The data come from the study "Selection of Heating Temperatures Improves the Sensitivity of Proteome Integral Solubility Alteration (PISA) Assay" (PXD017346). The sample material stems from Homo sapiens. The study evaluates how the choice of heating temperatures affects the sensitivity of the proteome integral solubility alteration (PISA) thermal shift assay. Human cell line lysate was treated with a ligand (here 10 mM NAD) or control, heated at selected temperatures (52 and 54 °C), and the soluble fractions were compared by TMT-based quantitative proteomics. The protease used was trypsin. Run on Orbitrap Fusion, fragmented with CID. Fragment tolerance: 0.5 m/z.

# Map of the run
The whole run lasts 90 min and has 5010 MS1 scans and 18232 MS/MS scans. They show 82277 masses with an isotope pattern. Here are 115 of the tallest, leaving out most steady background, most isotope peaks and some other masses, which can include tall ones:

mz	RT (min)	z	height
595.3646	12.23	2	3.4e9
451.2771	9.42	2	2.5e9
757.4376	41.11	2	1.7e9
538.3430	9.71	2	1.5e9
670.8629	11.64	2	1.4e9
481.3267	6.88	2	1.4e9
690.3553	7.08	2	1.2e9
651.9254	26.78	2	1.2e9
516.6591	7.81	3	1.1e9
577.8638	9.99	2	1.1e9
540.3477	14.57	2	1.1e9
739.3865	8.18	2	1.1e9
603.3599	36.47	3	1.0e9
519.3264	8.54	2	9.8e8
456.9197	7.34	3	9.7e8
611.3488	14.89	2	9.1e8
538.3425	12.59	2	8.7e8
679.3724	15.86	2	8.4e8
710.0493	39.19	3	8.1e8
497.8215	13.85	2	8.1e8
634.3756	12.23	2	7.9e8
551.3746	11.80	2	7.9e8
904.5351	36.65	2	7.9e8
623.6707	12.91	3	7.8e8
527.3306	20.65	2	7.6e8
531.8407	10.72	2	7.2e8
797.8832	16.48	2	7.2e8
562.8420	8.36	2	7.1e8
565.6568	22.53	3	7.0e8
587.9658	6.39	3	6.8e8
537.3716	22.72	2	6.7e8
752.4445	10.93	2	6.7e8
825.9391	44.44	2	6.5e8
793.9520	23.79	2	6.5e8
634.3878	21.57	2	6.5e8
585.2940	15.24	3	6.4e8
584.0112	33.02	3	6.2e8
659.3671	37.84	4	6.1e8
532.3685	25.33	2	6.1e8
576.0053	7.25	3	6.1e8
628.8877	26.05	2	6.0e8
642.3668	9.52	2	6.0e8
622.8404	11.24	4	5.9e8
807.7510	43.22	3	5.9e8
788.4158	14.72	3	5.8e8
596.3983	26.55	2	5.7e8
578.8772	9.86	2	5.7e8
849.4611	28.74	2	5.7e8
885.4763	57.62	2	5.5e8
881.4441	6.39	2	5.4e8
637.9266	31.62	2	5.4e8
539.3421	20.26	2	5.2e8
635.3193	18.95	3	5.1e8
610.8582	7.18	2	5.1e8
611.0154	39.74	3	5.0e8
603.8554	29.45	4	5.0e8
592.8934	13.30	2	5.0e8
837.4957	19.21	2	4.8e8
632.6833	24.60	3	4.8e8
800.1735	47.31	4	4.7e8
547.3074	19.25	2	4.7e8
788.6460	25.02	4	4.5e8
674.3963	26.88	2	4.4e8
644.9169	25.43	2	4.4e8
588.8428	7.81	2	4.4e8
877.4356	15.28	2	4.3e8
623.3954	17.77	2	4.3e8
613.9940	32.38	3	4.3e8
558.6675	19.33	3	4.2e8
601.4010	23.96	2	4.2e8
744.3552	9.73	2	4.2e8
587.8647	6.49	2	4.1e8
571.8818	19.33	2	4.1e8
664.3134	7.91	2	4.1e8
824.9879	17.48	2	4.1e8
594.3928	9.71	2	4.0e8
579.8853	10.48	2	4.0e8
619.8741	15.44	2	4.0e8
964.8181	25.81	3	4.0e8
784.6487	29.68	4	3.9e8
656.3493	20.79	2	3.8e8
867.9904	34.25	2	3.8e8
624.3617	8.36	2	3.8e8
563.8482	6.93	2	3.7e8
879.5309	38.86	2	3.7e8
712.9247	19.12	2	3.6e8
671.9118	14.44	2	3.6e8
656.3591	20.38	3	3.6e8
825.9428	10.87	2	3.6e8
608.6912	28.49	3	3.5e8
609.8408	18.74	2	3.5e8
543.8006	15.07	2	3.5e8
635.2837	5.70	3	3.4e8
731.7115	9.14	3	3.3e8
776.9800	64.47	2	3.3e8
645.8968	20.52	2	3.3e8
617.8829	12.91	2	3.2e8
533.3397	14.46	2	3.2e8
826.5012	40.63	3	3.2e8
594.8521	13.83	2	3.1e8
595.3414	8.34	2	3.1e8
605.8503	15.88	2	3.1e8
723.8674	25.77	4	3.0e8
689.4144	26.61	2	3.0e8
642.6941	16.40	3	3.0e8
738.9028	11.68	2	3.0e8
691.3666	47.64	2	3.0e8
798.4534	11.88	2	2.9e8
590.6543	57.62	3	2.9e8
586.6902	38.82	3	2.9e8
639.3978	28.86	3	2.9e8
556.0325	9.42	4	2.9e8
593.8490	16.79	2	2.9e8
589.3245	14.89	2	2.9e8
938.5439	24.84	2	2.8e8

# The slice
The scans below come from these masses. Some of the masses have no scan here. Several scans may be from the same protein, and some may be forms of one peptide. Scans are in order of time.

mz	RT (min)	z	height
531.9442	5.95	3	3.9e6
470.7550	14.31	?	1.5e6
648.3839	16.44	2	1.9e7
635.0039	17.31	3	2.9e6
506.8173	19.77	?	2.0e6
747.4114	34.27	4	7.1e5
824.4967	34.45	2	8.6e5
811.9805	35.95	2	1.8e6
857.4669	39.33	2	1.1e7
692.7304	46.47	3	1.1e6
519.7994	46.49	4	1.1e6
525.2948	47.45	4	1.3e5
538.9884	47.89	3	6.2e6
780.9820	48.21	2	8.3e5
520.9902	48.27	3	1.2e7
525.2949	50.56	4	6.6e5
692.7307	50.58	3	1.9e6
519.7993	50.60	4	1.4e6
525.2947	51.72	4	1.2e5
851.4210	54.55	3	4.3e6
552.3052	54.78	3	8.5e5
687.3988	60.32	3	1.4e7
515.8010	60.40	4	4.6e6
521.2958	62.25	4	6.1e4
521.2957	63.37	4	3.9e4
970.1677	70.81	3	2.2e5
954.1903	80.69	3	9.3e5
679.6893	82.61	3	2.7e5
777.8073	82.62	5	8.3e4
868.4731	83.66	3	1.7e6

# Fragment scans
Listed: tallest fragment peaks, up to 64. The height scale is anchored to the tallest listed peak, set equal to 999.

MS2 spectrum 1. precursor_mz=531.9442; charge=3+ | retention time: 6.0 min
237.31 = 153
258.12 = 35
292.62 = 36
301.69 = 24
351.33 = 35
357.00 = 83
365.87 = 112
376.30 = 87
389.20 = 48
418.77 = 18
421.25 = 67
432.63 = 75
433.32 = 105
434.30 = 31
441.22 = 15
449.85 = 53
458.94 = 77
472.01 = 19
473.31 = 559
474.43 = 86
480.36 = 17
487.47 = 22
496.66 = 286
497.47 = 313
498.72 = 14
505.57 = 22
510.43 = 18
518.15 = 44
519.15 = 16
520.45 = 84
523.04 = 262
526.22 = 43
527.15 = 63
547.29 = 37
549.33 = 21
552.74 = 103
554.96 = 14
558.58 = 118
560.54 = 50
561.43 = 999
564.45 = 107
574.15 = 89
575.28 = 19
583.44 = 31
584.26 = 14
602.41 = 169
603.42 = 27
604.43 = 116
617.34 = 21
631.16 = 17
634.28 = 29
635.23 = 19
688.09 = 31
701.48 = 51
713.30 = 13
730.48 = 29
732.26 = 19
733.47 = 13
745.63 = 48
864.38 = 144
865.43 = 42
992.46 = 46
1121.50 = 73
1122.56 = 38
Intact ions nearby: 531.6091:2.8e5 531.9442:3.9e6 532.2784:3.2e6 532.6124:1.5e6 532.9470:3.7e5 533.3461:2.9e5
Labelled peaks: 237.31 -> y2 2+, 301.69 -> y3 2+, 351.33 -> b5 2+, 365.87 -> y4 2+, 376.30 -> y1, 432.63 -> b6 2+, 473.31 -> y2, 474.43 -> y2 isotope, 496.66 -> b7 2+, 561.43 -> b8 2+, 602.41 -> y3, 603.42 -> y3 isotope, 604.43 -> b4, 701.48 -> b5, 730.48 -> y4, 864.38 -> b6, 865.43 -> b6 isotope, 992.46 -> b7, 1121.50 -> b8, 1122.56 -> b8 isotope
Call: [+229.1629]-DGSDPYQEPK[+229.1629]
Confidence: almost certain
Alternatives: nothing close

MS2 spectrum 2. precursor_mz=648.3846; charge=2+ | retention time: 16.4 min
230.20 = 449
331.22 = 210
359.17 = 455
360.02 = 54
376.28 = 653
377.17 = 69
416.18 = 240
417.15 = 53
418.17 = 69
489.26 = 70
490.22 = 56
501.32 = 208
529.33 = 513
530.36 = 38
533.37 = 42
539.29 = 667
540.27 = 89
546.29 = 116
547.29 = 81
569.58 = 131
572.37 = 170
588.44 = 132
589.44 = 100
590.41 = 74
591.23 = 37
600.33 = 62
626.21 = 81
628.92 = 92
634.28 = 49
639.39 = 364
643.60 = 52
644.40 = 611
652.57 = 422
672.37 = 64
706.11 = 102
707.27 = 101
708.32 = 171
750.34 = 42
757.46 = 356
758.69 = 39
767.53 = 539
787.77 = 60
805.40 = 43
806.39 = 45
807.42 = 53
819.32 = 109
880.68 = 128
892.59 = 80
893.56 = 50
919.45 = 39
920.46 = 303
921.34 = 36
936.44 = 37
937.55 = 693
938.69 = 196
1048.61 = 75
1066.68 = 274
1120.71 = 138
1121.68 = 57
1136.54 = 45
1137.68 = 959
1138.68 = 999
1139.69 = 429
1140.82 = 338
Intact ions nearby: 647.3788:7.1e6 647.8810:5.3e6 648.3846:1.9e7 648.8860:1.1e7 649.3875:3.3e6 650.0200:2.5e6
Labelled peaks: 331.22 -> a1, 359.17 -> b1, 360.02 -> b1 isotope, 376.28 -> y1, 377.17 -> y1 isotope, 416.18 -> b2, 417.15 -> b2 isotope, 501.32 -> a3, 529.33 -> b3, 530.36 -> b3 isotope, 539.29 -> y2, 540.27 -> y2 isotope, 639.39 -> p-H2O 2+, 644.40 -> b4, 652.57 -> y3, 750.34 -> y4-NH3, 757.46 -> b5, 767.53 -> y4, 880.68 -> y5, 920.46 -> b6, 921.34 -> b6 isotope, 937.55 -> y6, 938.69 -> y6 isotope
Call: [+229.1629]-EGLDIYK[+229.1629]
Confidence: almost certain
Alternatives: nothing close

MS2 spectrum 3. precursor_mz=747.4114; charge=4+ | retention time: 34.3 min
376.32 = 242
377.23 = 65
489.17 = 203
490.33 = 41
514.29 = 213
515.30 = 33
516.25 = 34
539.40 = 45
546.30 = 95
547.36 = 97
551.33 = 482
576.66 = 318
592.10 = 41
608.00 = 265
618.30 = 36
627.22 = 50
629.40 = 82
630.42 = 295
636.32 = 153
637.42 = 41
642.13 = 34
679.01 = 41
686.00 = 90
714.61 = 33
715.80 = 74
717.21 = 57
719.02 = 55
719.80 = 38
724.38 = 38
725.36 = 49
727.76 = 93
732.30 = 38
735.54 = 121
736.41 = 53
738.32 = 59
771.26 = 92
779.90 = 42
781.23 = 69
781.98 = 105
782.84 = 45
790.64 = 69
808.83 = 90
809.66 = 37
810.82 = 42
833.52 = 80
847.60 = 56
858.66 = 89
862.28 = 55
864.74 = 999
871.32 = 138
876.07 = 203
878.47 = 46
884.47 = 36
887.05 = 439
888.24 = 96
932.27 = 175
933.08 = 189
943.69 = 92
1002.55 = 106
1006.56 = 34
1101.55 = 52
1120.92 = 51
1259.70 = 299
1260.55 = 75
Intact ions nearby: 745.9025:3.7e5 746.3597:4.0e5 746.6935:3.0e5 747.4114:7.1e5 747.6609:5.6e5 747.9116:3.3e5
Labelled peaks: 376.32 -> y1, 377.23 -> y1 isotope, 489.17 -> y2 or y6 2+, 551.33 -> b7 2+, 608.00 -> b8 2+, 618.30 -> y3, 629.40 -> y13 3+, 630.42 -> y9 2+, 636.32 -> b9 2+, 686.00 -> b10 2+, 724.38 -> b4, 808.83 -> y10 2+, 858.66 -> y11 2+, 864.74 -> b11 2+, 887.05 -> y12 2+, 943.69 -> y13 2+, 1002.55 -> b6, 1101.55 -> b7, 1120.92 -> b16 2+, 1259.70 -> y9, 1260.55 -> y9 isotope
Call: [+229.1629]-ETTYYDVLGVK[+229.1629]PN[+0.9840]ATQEELK[+229.1629]
Confidence: more likely than not
Alternatives: [+229.1629]-ETTYYDVLGVK[+229.1629]PNATQ[+0.9840]EELK[+229.1629], less likely
These differ only in where the modification sits.

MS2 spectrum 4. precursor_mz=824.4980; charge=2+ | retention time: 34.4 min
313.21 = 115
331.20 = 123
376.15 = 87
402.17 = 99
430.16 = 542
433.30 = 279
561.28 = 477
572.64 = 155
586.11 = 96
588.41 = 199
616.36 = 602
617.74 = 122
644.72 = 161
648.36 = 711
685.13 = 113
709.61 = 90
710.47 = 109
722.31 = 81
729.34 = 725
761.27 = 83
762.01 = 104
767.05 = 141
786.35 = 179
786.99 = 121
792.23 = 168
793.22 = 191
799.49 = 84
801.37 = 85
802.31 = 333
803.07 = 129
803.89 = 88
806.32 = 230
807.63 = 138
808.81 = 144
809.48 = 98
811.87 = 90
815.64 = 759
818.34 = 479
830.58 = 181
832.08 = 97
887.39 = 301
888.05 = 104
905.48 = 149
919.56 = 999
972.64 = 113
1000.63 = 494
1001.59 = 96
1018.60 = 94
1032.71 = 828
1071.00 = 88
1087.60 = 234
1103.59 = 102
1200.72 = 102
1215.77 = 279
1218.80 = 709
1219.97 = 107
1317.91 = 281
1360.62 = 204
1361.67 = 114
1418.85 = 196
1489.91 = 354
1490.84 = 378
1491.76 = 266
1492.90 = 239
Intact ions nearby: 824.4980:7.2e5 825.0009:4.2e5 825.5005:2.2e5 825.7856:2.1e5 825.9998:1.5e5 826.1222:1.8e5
Labelled peaks: 331.20 -> b1, 376.15 -> y1, 402.17 -> a2, 430.16 -> b2, 433.30 -> y2, 561.28 -> y4, 588.41 -> a3, 616.36 -> b3, 648.36 -> y5, 729.34 -> b4, 761.27 -> y6, 801.37 -> y7-NH3, 815.64 -> p-H2O 2+, 818.34 -> y7, 830.58 -> b5, 887.39 -> b6, 919.56 -> y8, 1000.63 -> b7, 1001.59 -> b7 isotope, 1032.71 -> y9, 1087.60 -> b8, 1200.72 -> y10-H2O, 1215.77 -> b10, 1218.80 -> y10, 1219.97 -> y10 isotope, 1317.91 -> y11
Call: [+229.1629]-TVWLTGLSGAGK[+229.1629]
Confidence: almost certain
Alternatives: nothing close

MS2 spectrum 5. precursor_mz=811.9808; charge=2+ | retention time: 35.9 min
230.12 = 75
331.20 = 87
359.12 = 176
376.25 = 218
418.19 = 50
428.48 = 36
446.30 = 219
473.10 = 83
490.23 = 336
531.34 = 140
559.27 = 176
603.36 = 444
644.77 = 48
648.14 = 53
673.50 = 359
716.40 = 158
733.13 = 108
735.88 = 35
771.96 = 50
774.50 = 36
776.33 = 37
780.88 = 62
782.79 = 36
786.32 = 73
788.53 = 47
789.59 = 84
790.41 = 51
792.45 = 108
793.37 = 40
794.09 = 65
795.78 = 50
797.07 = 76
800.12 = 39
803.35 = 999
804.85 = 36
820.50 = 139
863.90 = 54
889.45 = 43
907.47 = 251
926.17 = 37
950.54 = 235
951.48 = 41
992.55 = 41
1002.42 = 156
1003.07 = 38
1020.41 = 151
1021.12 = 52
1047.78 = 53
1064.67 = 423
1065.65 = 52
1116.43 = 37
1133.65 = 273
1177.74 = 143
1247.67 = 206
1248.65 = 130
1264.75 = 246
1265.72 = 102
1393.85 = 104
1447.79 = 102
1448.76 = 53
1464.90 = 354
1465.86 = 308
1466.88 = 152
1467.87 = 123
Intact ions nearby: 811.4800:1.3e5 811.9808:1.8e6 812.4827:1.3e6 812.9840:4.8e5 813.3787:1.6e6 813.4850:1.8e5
Labelled peaks: 331.20 -> a1, 359.12 -> b1, 376.25 -> y1, 418.19 -> a2, 446.30 -> b2, 490.23 -> y2, 531.34 -> a3, 559.27 -> b3, 603.36 -> y3, 673.50 -> b4, 716.40 -> y4, 792.45 -> a5, 820.50 -> b5, 889.45 -> b6-H2O, 907.47 -> b6, 950.54 -> y6, 951.48 -> y6 isotope, 992.55 -> a7, 1002.42 -> b7-H2O, 1020.41 -> b7, 1064.67 -> y7, 1065.65 -> y7 isotope, 1133.65 -> b8, 1177.74 -> y8, 1247.67 -> b9, 1248.65 -> b9 isotope, 1264.75 -> y9, 1265.72 -> y9 isotope
Call: [+229.1629]-ESINFSILNK[+229.1629]
Confidence: almost certain
Alternatives: nothing close

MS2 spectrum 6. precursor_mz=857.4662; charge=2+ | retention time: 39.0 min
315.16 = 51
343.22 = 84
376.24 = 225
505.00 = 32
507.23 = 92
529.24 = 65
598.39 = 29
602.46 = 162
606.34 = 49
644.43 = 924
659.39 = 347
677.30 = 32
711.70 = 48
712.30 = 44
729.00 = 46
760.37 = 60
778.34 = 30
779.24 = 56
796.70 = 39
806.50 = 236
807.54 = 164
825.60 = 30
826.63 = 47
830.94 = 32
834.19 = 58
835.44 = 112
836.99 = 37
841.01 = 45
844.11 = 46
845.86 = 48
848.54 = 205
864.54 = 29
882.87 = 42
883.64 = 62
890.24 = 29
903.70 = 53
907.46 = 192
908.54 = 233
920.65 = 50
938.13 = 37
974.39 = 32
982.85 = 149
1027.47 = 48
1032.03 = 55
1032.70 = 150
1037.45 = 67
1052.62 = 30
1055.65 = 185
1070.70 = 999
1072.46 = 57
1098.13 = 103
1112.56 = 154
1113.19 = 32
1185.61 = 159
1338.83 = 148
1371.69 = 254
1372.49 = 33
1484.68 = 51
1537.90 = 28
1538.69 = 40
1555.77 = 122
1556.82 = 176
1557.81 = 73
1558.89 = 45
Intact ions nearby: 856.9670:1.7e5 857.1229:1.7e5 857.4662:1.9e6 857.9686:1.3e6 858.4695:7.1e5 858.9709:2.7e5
Labelled peaks: 315.16 -> a1, 343.22 -> b1, 376.24 -> y1, 529.24 -> b2, 602.46 -> y3, 644.43 -> b3, 659.39 -> y4, 806.50 -> y5, 848.54 -> p-H2O 2+, 907.46 -> y6, 908.54 -> b5, 1037.45 -> b6-H2O, 1052.62 -> y7-H2O, 1055.65 -> b6, 1070.70 -> y7, 1112.56 -> b7, 1185.61 -> y8, 1338.83 -> b9, 1371.69 -> y9, 1372.49 -> y9 isotope
Call: [+229.1629]-LWDYTFGPEK[+229.1629]
Confidence: almost certain
Alternatives: nothing close

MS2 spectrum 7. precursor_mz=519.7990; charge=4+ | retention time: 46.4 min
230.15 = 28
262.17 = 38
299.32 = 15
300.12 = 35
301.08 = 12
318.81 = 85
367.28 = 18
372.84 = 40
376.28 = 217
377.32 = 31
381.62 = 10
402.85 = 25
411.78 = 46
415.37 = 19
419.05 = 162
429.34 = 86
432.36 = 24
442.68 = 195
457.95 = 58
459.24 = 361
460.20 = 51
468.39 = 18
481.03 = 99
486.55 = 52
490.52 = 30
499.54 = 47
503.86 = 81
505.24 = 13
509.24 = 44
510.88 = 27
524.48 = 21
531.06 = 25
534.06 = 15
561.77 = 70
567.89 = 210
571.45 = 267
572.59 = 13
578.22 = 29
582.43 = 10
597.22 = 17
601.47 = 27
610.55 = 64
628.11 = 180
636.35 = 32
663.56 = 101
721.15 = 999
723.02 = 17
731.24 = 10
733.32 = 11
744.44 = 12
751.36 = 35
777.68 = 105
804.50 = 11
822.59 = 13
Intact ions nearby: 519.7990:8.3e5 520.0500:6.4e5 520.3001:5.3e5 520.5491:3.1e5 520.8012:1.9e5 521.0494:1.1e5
Labelled peaks: 262.17 -> y2 2+, 318.81 -> y3 2+, 372.84 -> b4 2+, 376.28 -> y1, 377.32 -> y1 isotope, 411.78 -> y5 2+, 429.34 -> b5 2+, 457.95 -> b6 2+, 486.55 -> b7 2+, 571.45 -> b9 2+, 610.55 -> y10 2+, 628.11 -> b10 2+, 636.35 -> y3, 663.56 -> b11 2+, 721.15 -> b12 2+, 751.36 -> y4, 777.68 -> b13 2+
Call: [+229.1629]-HMVFLGGAVLADIM[+15.9949]K[+229.1629]
Confidence: almost certain
Alternatives: nothing close

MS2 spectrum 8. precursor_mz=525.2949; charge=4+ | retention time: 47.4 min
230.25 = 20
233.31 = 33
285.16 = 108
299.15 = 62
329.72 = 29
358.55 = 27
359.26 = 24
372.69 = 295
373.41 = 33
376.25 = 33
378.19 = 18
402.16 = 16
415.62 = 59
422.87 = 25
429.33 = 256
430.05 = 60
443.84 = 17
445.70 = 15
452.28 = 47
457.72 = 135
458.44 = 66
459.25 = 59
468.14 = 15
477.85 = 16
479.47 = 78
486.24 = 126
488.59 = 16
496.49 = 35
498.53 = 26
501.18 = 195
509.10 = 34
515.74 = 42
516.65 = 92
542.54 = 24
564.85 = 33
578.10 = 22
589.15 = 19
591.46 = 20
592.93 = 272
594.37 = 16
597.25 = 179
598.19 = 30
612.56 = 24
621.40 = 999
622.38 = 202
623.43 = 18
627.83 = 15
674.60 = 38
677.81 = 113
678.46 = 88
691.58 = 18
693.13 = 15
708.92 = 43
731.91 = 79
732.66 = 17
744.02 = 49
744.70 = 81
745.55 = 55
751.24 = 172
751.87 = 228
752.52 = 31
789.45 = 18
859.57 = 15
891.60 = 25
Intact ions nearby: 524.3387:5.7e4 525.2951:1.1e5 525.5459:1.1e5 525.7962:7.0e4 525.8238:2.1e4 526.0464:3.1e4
Labelled peaks: none
Call: unknown

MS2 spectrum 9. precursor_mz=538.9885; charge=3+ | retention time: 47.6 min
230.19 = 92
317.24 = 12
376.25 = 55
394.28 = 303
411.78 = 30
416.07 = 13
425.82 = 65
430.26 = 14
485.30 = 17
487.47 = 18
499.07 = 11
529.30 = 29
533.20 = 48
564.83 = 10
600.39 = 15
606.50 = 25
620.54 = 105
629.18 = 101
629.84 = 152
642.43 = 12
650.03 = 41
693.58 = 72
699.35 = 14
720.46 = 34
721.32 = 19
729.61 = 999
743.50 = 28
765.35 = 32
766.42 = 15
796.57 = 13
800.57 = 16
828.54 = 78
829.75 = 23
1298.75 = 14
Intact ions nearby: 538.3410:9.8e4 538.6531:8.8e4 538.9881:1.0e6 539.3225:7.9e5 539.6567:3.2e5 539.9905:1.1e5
Labelled peaks: 376.25 -> y1, 425.82 -> b6 2+, 529.30 -> b3, 533.20 -> p-H2O 3+, 620.54 -> b9 2+, 642.43 -> b4, 650.03 -> y9 2+, 699.35 -> b5, 765.35 -> y4, 766.42 -> y4 isotope, 1298.75 -> y9
Call: [+229.1629]-SVLIGEFLEK[+229.1629] with a sodium ion in place of a proton (+21.982 Da); the site is not settled
Confidence: about even
Alternatives: nothing close

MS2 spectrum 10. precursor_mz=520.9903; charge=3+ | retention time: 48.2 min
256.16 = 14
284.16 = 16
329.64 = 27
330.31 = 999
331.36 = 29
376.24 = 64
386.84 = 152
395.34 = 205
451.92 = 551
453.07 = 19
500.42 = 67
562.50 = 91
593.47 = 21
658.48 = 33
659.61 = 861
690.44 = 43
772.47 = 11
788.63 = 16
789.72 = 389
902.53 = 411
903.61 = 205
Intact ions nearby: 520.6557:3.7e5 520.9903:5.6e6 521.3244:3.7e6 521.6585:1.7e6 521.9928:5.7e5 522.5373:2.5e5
Labelled peaks: 330.31 -> y3 2+, 376.24 -> y1, 386.84 -> y4 2+, 395.34 -> b5 2+, 451.92 -> b6 2+, 500.42 -> b7 2+, 562.50 -> y2, 593.47 -> b8 2+, 659.61 -> y3, 690.44 -> b4, 772.47 -> y4, 789.72 -> b5, 902.53 -> b6, 903.61 -> b6 isotope
Call: [+229.1629]-SLPYVLPWK[+229.1629]
Confidence: almost certain
Alternatives: nothing close

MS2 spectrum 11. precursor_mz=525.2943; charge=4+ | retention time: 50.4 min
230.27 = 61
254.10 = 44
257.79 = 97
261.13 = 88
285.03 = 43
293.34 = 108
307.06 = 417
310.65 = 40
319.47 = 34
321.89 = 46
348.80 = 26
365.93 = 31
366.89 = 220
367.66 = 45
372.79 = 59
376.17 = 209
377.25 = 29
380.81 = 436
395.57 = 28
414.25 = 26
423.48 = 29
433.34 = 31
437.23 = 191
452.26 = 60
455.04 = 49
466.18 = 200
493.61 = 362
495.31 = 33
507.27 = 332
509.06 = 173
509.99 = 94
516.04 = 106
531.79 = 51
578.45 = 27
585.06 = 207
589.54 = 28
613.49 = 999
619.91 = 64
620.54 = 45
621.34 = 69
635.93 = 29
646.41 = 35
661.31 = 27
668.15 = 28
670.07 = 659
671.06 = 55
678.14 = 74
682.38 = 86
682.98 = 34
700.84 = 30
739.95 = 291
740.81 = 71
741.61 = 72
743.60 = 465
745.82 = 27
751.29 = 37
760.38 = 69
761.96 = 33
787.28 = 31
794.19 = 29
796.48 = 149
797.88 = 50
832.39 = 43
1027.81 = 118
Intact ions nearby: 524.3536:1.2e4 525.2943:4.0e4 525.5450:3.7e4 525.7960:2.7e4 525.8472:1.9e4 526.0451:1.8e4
Labelled peaks: 257.79 -> b2 2+, 307.06 -> b3 2+, 376.17 -> y1, 377.25 -> y1 isotope, 380.81 -> b4 2+, 437.23 -> b5 2+, 466.18 -> b6 2+, 507.27 -> y2, 585.06 -> y9 2+, 613.49 -> y10 2+, 620.54 -> y3, 635.93 -> b10 2+, 670.07 -> y11 2+, 739.95 -> b12 2+, 743.60 -> y12 2+, 760.38 -> b4, 796.48 -> b13 2+
Call: [+229.1629]-HM[+15.9949]VFLGGAVLADIMK[+229.1629] and a sodium ion in place of a proton (+21.982 Da), position not fixed by the fragments
Confidence: highly likely
Alternatives: nothing close

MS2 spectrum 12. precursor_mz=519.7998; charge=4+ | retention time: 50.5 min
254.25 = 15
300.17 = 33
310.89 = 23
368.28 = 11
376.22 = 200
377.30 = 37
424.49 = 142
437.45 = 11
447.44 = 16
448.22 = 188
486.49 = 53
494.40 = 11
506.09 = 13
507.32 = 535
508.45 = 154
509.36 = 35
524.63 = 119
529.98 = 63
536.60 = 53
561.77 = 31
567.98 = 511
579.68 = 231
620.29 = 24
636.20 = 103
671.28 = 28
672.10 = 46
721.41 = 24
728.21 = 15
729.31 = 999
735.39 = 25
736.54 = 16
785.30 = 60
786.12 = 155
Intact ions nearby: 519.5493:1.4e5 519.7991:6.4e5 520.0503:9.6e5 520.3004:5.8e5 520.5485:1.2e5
Relative to scan 11, this peptide measures about 21.98 Da lighter. Shared peaks include that scan's b10 2+, y1, y2 and y3. Shifted by that mass, divided by the ion's charge: scan 11's b12 2+ to 729.31, b13 2+ to 785.30.
Labelled peaks: 310.89 -> y3 2+, 376.22 -> y1, 377.30 -> y1 isotope, 507.32 -> y2, 508.45 -> y2 isotope, 529.98 -> b8 2+, 579.68 -> b9 2+, 620.29 -> y3, 636.20 -> b10 2+, 671.28 -> b11 2+, 729.31 -> b12 2+, 735.39 -> y4, 736.54 -> y4 isotope, 785.30 -> b13 2+
Call: [+229.1629]-HM[+15.9949]VFLGGAVLADIMK[+229.1629]
Confidence: almost certain
Alternatives: nothing close

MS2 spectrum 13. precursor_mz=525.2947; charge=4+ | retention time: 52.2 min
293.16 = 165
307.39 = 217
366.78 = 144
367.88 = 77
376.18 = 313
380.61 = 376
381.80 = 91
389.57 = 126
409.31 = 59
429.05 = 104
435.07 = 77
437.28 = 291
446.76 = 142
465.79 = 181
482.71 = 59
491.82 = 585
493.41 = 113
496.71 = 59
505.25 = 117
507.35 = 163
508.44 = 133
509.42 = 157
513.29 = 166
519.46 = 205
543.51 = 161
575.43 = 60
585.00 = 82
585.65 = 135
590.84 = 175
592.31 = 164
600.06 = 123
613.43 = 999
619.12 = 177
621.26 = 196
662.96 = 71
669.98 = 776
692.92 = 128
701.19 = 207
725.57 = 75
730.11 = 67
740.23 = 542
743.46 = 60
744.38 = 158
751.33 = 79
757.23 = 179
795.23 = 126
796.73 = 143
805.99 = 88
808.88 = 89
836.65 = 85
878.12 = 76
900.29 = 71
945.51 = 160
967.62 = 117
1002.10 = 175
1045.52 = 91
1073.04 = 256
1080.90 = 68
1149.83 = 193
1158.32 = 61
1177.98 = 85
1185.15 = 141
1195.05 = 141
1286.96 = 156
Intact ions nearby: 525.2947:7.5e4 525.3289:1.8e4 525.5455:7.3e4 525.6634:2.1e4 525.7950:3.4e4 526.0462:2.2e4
Labelled peaks: none
Call: unassigned

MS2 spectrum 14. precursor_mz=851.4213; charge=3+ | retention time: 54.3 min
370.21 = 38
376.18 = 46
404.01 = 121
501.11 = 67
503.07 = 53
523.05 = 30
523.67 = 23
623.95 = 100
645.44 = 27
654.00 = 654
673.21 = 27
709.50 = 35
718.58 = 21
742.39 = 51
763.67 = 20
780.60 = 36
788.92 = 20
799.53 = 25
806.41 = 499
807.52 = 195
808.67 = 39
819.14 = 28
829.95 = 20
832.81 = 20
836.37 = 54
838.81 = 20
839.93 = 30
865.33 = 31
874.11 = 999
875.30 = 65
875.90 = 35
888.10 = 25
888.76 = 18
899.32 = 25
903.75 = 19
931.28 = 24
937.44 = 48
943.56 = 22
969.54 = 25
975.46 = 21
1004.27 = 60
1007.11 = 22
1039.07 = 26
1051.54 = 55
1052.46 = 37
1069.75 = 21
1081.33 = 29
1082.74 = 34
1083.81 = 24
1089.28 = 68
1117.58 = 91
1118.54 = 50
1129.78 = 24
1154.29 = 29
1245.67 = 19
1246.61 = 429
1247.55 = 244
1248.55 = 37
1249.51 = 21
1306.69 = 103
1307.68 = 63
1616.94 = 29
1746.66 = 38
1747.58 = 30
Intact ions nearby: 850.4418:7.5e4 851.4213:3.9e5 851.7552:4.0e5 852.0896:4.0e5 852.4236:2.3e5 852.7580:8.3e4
Labelled peaks: 376.18 -> y1, 404.01 -> y4 2+, 623.95 -> b9 2+, 654.00 -> y9 2+, 718.58 -> y10 2+, 806.41 -> y4, 807.52 -> y4 isotope, 874.11 -> b14 2+, 937.44 -> y5, 1004.27 -> b7, 1051.54 -> y6, 1052.46 -> y6 isotope, 1117.58 -> b8, 1118.54 -> b8 isotope, 1246.61 -> b9, 1247.55 -> b9 isotope, 1306.69 -> y9, 1307.68 -> y9 isotope, 1746.66 -> b14, 1747.58 -> b14 isotope
Call: [+229.1629]-GWNGDNMLEPSANMPWFK[+229.1629]
Confidence: almost certain
Alternatives: nothing close

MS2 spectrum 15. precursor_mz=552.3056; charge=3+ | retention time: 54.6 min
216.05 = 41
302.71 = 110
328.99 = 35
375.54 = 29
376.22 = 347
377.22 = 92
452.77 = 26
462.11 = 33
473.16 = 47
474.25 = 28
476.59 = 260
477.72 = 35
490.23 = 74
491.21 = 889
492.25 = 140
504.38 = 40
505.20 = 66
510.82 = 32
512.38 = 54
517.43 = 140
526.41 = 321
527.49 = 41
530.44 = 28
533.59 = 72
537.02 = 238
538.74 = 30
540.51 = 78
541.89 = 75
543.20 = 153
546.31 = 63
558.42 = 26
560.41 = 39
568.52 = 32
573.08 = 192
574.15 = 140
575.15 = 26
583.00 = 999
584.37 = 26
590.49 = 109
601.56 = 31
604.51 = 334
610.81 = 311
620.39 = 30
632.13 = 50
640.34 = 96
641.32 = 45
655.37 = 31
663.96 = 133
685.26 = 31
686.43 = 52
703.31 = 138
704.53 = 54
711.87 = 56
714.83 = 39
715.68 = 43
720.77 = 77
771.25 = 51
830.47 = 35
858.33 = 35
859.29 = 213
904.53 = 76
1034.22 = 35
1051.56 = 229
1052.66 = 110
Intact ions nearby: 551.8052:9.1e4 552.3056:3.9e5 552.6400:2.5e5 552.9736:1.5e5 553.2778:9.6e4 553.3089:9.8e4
Labelled peaks: 216.05 -> b2, 302.71 -> y3 2+, 376.22 -> y1, 377.22 -> y1 isotope, 452.77 -> b8 2+, 476.59 -> y6 2+ or b4, 491.21 -> y2, 492.25 -> y2 isotope, 517.43 -> b9-H2O 2+, 526.41 -> b9 2+, 533.59 -> y7 2+, 583.00 -> b10 2+, 590.49 -> y8 2+ or b5, 604.51 -> y3, 640.34 -> b11 2+, 663.96 -> y9 2+, 703.31 -> b6, 904.53 -> b8, 1051.56 -> b9, 1052.66 -> b9 isotope
Call: NTLFNLSNFLDK[+229.1629]
Confidence: almost certain
Alternatives: nothing close

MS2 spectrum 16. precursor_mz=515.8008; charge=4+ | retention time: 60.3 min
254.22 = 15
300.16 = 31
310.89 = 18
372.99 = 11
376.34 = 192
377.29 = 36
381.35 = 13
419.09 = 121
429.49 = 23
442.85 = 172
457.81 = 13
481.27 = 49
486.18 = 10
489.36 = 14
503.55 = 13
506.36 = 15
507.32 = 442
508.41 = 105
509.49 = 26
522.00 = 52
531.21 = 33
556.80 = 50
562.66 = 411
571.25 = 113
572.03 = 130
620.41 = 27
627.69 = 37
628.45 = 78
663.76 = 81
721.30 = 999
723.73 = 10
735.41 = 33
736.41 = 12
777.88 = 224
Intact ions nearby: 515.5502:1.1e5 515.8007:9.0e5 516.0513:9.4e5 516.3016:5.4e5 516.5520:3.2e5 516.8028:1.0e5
Relative to scan 7, this peptide measures about 15.99 Da lighter. Recurring here: that scan's b5 2+, b9 2+, b11 2+, b12 2+, b13 2+ and y1. Moved by the same mass: scan 7's y3 to 620.41, y4 to 735.41.
Labelled peaks: 376.34 -> y1, 377.29 -> y1 isotope, 429.49 -> b5 2+, 507.32 -> y2, 508.41 -> y2 isotope, 522.00 -> b8 2+, 571.25 -> b9 2+, 620.41 -> y3, 663.76 -> b11 2+, 721.30 -> b12 2+, 735.41 -> y4, 736.41 -> y4 isotope, 777.88 -> b13 2+
Call: [+229.1629]-HMVFLGGAVLADIMK[+229.1629]
Confidence: almost certain
Alternatives: nothing close

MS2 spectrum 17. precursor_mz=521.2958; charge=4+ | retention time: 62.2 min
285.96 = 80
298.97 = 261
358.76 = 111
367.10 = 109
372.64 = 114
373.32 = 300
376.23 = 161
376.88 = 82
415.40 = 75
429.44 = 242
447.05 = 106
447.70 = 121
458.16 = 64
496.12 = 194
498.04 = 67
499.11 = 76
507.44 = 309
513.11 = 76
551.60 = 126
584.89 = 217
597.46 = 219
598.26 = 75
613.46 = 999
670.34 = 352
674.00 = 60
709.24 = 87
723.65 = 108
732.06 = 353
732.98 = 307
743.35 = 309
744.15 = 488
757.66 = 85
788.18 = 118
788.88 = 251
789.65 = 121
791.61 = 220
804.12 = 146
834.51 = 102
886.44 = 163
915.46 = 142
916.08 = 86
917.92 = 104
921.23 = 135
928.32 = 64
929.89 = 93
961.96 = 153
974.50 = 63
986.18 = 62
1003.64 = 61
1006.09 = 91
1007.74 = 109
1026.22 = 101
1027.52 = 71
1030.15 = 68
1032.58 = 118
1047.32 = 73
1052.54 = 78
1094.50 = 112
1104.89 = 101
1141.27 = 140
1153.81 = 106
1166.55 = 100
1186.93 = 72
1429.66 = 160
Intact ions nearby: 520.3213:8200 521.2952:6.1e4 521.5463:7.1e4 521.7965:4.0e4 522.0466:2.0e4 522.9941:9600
Compared with scan 11, the neutral mass is about 15.99 Da lighter. Recurring here: scan 11's y1, y2, y9 2+, y10 2+, y11 2+ and y12 2+. Moved by the same mass, divided by the ion's charge: that scan's b4 2+ to 372.64, b5 2+ to 429.44, b12 2+ to 732.06, b13 2+ to 788.88.
Labelled peaks: 367.10 -> b1, 372.64 -> b4 2+, 376.23 -> y1, 429.44 -> b5 2+, 498.04 -> b2, 507.44 -> y2, 584.89 -> y9 2+, 597.46 -> b3, 598.26 -> b3 isotope, 613.46 -> y10 2+, 670.34 -> y11 2+, 732.06 -> b12 2+, 743.35 -> y12 2+, 788.88 -> b13 2+, 886.44 -> a6
Call: [+229.1629]-HMVFLGGAVLADIMK[+229.1629] plus a sodium ion in place of a proton (+21.982 Da), site not determined
Confidence: highly likely
Alternatives: nothing close

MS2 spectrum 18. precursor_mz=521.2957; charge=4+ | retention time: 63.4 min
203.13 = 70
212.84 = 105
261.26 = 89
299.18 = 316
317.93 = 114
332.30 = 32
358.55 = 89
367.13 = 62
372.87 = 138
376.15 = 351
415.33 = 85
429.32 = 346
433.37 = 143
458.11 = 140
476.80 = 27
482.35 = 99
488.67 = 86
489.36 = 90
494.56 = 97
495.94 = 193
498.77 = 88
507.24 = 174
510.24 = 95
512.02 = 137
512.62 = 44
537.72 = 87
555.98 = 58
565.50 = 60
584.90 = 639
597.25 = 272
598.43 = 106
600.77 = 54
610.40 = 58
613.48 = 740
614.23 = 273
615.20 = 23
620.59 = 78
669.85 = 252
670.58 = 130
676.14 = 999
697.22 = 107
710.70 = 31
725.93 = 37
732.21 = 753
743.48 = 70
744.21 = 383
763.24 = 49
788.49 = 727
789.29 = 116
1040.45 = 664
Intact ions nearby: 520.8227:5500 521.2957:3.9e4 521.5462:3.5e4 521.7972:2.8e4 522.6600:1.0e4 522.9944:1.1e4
The same precursor as scan 17. Recurring here: scan 17's b12 2+, b13 2+, y1, y2, y9 2+, y10 2+, y11 2+ and y12 2+.
Labelled peaks: 299.18 -> b3 2+, 367.13 -> b1, 372.87 -> b4 2+, 376.15 -> y1, 429.32 -> b5 2+, 458.11 -> b6 2+, 507.24 -> y2, 584.90 -> y9 2+, 597.25 -> b3, 598.43 -> b3 isotope, 613.48 -> y10 2+, 669.85 -> y11 2+, 732.21 -> b12 2+, 743.48 -> y12 2+, 744.21 -> b4, 788.49 -> b13 2+, 1040.45 -> y7
Call: [+229.1629]-HMVFLGGAVLADIMK[+229.1629] with a sodium ion in place of a proton (+21.982 Da) (unlocalised)
Confidence: highly likely
Alternatives: nothing close

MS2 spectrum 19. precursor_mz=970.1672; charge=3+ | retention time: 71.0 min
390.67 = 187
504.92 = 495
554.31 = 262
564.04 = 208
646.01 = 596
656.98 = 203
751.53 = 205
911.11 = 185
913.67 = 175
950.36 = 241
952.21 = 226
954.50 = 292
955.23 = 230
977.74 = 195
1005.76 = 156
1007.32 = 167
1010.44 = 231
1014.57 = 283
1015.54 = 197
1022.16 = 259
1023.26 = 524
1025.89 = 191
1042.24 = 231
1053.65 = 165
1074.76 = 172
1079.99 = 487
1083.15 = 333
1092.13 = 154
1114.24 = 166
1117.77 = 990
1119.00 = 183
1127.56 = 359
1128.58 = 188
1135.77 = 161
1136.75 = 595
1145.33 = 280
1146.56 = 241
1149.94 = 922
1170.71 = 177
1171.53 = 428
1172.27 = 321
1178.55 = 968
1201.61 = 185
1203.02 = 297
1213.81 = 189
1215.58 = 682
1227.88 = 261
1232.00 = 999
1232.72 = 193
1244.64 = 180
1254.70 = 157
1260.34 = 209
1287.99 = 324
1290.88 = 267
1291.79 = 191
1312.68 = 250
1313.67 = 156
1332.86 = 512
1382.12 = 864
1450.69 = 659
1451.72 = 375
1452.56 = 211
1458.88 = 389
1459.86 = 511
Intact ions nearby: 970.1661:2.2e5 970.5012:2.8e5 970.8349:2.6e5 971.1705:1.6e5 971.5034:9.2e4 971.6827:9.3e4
Labelled peaks: 751.53 -> y7, 1014.57 -> b7, 1015.54 -> b7 isotope, 1023.26 -> b16 2+, 1079.99 -> b17 2+, 1127.56 -> b8, 1128.58 -> b8 isotope, 1135.77 -> y11, 1171.53 -> b19 2+, 1215.58 -> b20 2+, 1287.99 -> b21-H2O 2+, 1290.88 -> b9, 1291.79 -> b9 isotope, 1382.12 -> b23 2+, 1450.69 -> b10, 1451.72 -> b10 isotope, 1458.88 -> y14
Call: [+229.1629]-EAILNDEIYC[+57.0215]PPETAVLLASYAVQ
Confidence: highly likely
Alternatives: nothing close

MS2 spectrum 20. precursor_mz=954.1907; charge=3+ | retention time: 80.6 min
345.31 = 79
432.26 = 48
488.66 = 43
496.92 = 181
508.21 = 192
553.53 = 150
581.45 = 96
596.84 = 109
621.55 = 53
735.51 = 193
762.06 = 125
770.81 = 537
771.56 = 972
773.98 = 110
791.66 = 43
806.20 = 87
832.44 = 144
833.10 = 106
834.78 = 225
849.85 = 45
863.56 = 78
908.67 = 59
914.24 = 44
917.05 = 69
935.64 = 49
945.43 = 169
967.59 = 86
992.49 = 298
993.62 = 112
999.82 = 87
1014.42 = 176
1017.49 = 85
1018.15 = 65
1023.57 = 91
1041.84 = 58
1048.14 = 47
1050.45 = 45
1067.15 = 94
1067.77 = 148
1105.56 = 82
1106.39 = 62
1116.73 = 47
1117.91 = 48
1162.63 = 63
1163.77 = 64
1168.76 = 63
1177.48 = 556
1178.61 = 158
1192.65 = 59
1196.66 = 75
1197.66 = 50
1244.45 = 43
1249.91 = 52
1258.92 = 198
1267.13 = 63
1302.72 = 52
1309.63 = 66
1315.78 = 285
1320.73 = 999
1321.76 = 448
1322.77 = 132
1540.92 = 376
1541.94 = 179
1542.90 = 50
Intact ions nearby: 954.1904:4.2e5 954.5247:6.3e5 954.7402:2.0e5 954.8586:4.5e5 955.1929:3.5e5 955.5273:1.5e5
Labelled peaks: 345.31 -> y3, 496.92 -> b7 2+, 508.21 -> y4, 553.53 -> b8 2+ or a3, 581.45 -> b3, 596.84 -> b9 2+, 621.55 -> y5, 735.51 -> y6, 762.06 -> y14-H2O 2+, 770.81 -> y14 2+, 834.78 -> y15 2+ or y7, 863.56 -> b6, 992.49 -> b7, 993.62 -> b7 isotope, 999.82 -> y18 2+, 1014.42 -> b17 2+, 1105.56 -> b8, 1106.39 -> b8 isotope, 1162.63 -> y10, 1177.48 -> b20 2+, 1192.65 -> b9, 1249.91 -> b21-H2O 2+, 1258.92 -> b21 2+, 1302.72 -> b10-H2O, 1320.73 -> b10, 1321.76 -> b10 isotope, 1540.92 -> y14, 1541.94 -> y14 isotope
Call: [+229.1629]-FFGPNAEISQPPALSQLVNLYLGR
Confidence: almost certain
Alternatives: nothing close

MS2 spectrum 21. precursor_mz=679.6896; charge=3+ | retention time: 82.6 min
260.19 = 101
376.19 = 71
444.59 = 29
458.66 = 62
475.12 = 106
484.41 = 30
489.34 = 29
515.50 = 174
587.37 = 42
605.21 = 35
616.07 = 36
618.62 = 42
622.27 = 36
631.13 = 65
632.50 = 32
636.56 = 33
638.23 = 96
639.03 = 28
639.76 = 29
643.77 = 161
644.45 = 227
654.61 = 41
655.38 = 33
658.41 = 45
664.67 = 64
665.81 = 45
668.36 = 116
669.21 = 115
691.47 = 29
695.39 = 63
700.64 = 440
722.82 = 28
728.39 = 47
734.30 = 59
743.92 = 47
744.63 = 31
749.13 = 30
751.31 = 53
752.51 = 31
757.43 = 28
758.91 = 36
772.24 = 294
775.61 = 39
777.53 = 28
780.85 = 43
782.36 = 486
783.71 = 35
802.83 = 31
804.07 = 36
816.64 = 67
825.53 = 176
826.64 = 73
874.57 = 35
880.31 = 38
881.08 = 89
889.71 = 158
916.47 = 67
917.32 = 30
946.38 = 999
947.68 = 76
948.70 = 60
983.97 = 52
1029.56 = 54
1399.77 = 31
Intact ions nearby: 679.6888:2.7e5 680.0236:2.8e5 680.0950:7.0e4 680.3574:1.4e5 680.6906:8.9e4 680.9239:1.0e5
Labelled peaks: 260.19 -> y2, 475.12 -> y4 or b2, 515.50 -> b7 2+, 638.23 -> y5, 639.03 -> y5 isotope, 643.77 -> b9 2+, 700.64 -> b10 2+, 734.30 -> y6-NH3, 751.31 -> y6, 782.36 -> b11 2+, 825.53 -> b12 2+, 889.71 -> b13 2+, 916.47 -> b6, 917.32 -> b6 isotope, 946.38 -> b14 2+, 1029.56 -> b7, 1399.77 -> b10
Call: [+229.1629]-NMAEQIIQEIYSQIQ
Confidence: highly likely
Alternatives: nothing close

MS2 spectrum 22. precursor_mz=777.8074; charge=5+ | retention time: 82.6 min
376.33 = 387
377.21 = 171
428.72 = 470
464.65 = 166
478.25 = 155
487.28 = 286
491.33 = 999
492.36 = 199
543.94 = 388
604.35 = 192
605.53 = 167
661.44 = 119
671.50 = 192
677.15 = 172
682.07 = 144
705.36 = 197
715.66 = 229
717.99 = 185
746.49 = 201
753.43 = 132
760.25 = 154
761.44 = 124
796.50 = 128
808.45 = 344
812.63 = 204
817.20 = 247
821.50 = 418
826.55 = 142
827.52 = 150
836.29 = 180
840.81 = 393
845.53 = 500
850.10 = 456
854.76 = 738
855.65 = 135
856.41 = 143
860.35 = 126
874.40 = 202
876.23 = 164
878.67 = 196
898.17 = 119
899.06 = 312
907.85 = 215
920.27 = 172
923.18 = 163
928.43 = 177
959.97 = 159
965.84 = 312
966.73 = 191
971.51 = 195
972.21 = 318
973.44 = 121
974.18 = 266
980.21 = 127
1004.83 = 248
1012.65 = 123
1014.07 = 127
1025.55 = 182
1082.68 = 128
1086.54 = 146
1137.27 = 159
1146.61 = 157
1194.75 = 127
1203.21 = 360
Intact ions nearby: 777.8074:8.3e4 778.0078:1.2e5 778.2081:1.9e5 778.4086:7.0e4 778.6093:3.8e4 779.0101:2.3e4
Labelled peaks: 376.33 -> y1, 491.33 -> y2, 492.36 -> y2 isotope, 604.35 -> y3, 705.36 -> y4, 717.99 -> y10 2+, 854.76 -> y13 2+, 856.41 -> b6-H2O, 874.40 -> b6, 965.84 -> y6, 966.73 -> y6 isotope, 1086.54 -> b8
Call: [+229.1629]-MNIANTVISQENSSLQSMGTDQLLDLFTLDK[+229.1629]
Confidence: highly likely
Alternatives: nothing close

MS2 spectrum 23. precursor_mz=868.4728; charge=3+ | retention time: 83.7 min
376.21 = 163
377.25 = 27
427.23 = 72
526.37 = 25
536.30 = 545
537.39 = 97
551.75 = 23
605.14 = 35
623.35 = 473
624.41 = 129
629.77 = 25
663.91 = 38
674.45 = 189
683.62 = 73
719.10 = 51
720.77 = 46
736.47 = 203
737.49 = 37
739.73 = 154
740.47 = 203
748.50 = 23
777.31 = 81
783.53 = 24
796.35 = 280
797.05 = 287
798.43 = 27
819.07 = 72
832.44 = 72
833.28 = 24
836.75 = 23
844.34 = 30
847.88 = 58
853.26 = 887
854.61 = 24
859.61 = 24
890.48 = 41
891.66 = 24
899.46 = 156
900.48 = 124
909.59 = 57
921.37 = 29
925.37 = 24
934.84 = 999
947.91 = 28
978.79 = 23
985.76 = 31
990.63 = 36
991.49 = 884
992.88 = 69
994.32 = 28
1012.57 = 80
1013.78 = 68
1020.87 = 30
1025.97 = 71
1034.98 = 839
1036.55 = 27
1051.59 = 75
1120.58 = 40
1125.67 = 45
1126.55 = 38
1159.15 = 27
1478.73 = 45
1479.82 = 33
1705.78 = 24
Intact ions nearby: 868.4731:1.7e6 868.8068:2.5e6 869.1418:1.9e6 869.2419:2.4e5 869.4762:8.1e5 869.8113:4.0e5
Labelled peaks: 376.21 -> y1, 377.25 -> y1 isotope, 536.30 -> y2, 537.39 -> y2 isotope, 623.35 -> y3, 624.41 -> y3 isotope, 674.45 -> b11-H2O 2+, 736.47 -> y4, 737.49 -> y4 isotope, 739.73 -> b12 2+, 777.31 -> b5, 796.35 -> b13 2+, 853.26 -> b14 2+, 890.48 -> b6, 891.66 -> b6 isotope, 899.46 -> y5, 934.84 -> b15 2+, 991.49 -> b7, 1012.57 -> y6, 1034.98 -> b17 2+, 1120.58 -> b8, 1125.67 -> y7, 1126.55 -> y7 isotope, 1478.73 -> b12, 1479.82 -> b12 isotope
Call: [+229.1629]-DGDFILTESSAILIYLSC[+57.0215]K[+229.1629]
Confidence: almost certain
Alternatives: nothing close

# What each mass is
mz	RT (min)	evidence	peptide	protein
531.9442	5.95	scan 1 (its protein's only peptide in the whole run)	[+229.1629]-DGSDPYQEPK[+229.1629]	PCYT2 (rests on one peptide)
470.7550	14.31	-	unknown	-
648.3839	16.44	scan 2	[+229.1629]-EGLDIYK[+229.1629]	PICALM
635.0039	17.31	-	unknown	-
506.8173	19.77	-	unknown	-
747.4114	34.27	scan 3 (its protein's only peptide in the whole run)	[+229.1629]-ETTYYDVLGVK[+229.1629]PN[+0.9840]ATQEELK[+229.1629] (site uncertain)	DNAJA1 (rests on one peptide)
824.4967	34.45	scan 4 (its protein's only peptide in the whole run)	[+229.1629]-TVWLTGLSGAGK[+229.1629]	PAPSS1 (or a close relative) (rests on one peptide)
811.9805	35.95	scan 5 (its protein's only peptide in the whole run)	[+229.1629]-ESINFSILNK[+229.1629]	MTO1 (rests on one peptide)
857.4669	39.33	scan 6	[+229.1629]-LWDYTFGPEK[+229.1629]	ACTR2
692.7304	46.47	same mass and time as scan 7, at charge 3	[+229.1629]-HMVFLGGAVLADIM[+15.9949]K[+229.1629]	ACTR2
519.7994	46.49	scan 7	[+229.1629]-HMVFLGGAVLADIM[+15.9949]K[+229.1629]	ACTR2
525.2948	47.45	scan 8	unknown	-
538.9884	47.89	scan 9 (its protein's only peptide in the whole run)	[+229.1629]-SVLIGEFLEK[+229.1629] plus a sodium ion in place of a proton (+21.982 Da), site not determined (only a guess)	RNMT, if the peptide is right (rests on one peptide)
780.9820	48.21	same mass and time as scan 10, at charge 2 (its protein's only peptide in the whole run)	[+229.1629]-SLPYVLPWK[+229.1629]	GTSF1 (rests on one peptide)
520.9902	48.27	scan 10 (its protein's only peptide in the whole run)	[+229.1629]-SLPYVLPWK[+229.1629]	GTSF1 (rests on one peptide)
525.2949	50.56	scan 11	[+229.1629]-HM[+15.9949]VFLGGAVLADIMK[+229.1629] with a sodium ion in place of a proton (+21.982 Da) (unlocalised)	ACTR2
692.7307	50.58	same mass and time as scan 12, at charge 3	[+229.1629]-HM[+15.9949]VFLGGAVLADIMK[+229.1629]	ACTR2
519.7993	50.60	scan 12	[+229.1629]-HM[+15.9949]VFLGGAVLADIMK[+229.1629]	ACTR2
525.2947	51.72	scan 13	unknown	-
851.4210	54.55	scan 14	[+229.1629]-GWNGDNMLEPSANMPWFK[+229.1629]	EEF1A1 (or a close relative)
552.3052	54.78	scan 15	NTLFNLSNFLDK[+229.1629]	PICALM (or a close relative)
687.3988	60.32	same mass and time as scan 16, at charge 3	[+229.1629]-HMVFLGGAVLADIMK[+229.1629]	ACTR2
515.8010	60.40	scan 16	[+229.1629]-HMVFLGGAVLADIMK[+229.1629]	ACTR2
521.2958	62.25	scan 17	[+229.1629]-HMVFLGGAVLADIMK[+229.1629] with a sodium ion in place of a proton (+21.982 Da); the site is not settled	ACTR2
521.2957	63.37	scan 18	[+229.1629]-HMVFLGGAVLADIMK[+229.1629] + a sodium ion in place of a proton (+21.982 Da) (site open)	ACTR2
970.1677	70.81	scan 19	[+229.1629]-EAILNDEIYC[+57.0215]PPETAVLLASYAVQ	RDX
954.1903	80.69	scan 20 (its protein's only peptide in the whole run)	[+229.1629]-FFGPNAEISQPPALSQLVNLYLGR	TCF25 (rests on one peptide)
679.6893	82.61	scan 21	[+229.1629]-NMAEQIIQEIYSQIQ	TKT
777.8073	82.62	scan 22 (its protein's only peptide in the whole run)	[+229.1629]-MNIANTVISQENSSLQSMGTDQLLDLFTLDK[+229.1629]	BTAF1 (rests on one peptide)
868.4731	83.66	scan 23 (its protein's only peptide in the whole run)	[+229.1629]-DGDFILTESSAILIYLSC[+57.0215]K[+229.1629]	GSTT2B (or a close relative) (rests on one peptide)

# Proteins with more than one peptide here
- Scans 2 and 15: 2 peptides of Phosphatidylinositol-binding clathrin assembly protein (PICALM, Q13492). These scans cover residues 101-112 and 232-238 of its 652 residues. 1 of the peptides could also come from a close relative.
- Scans 6, 7, 11, 12, 16, 17 and 18: 2 peptides of Actin-related protein 2 (ACTR2, P61160). These scans cover residues 88-97 and 352-366 of its 394 residues.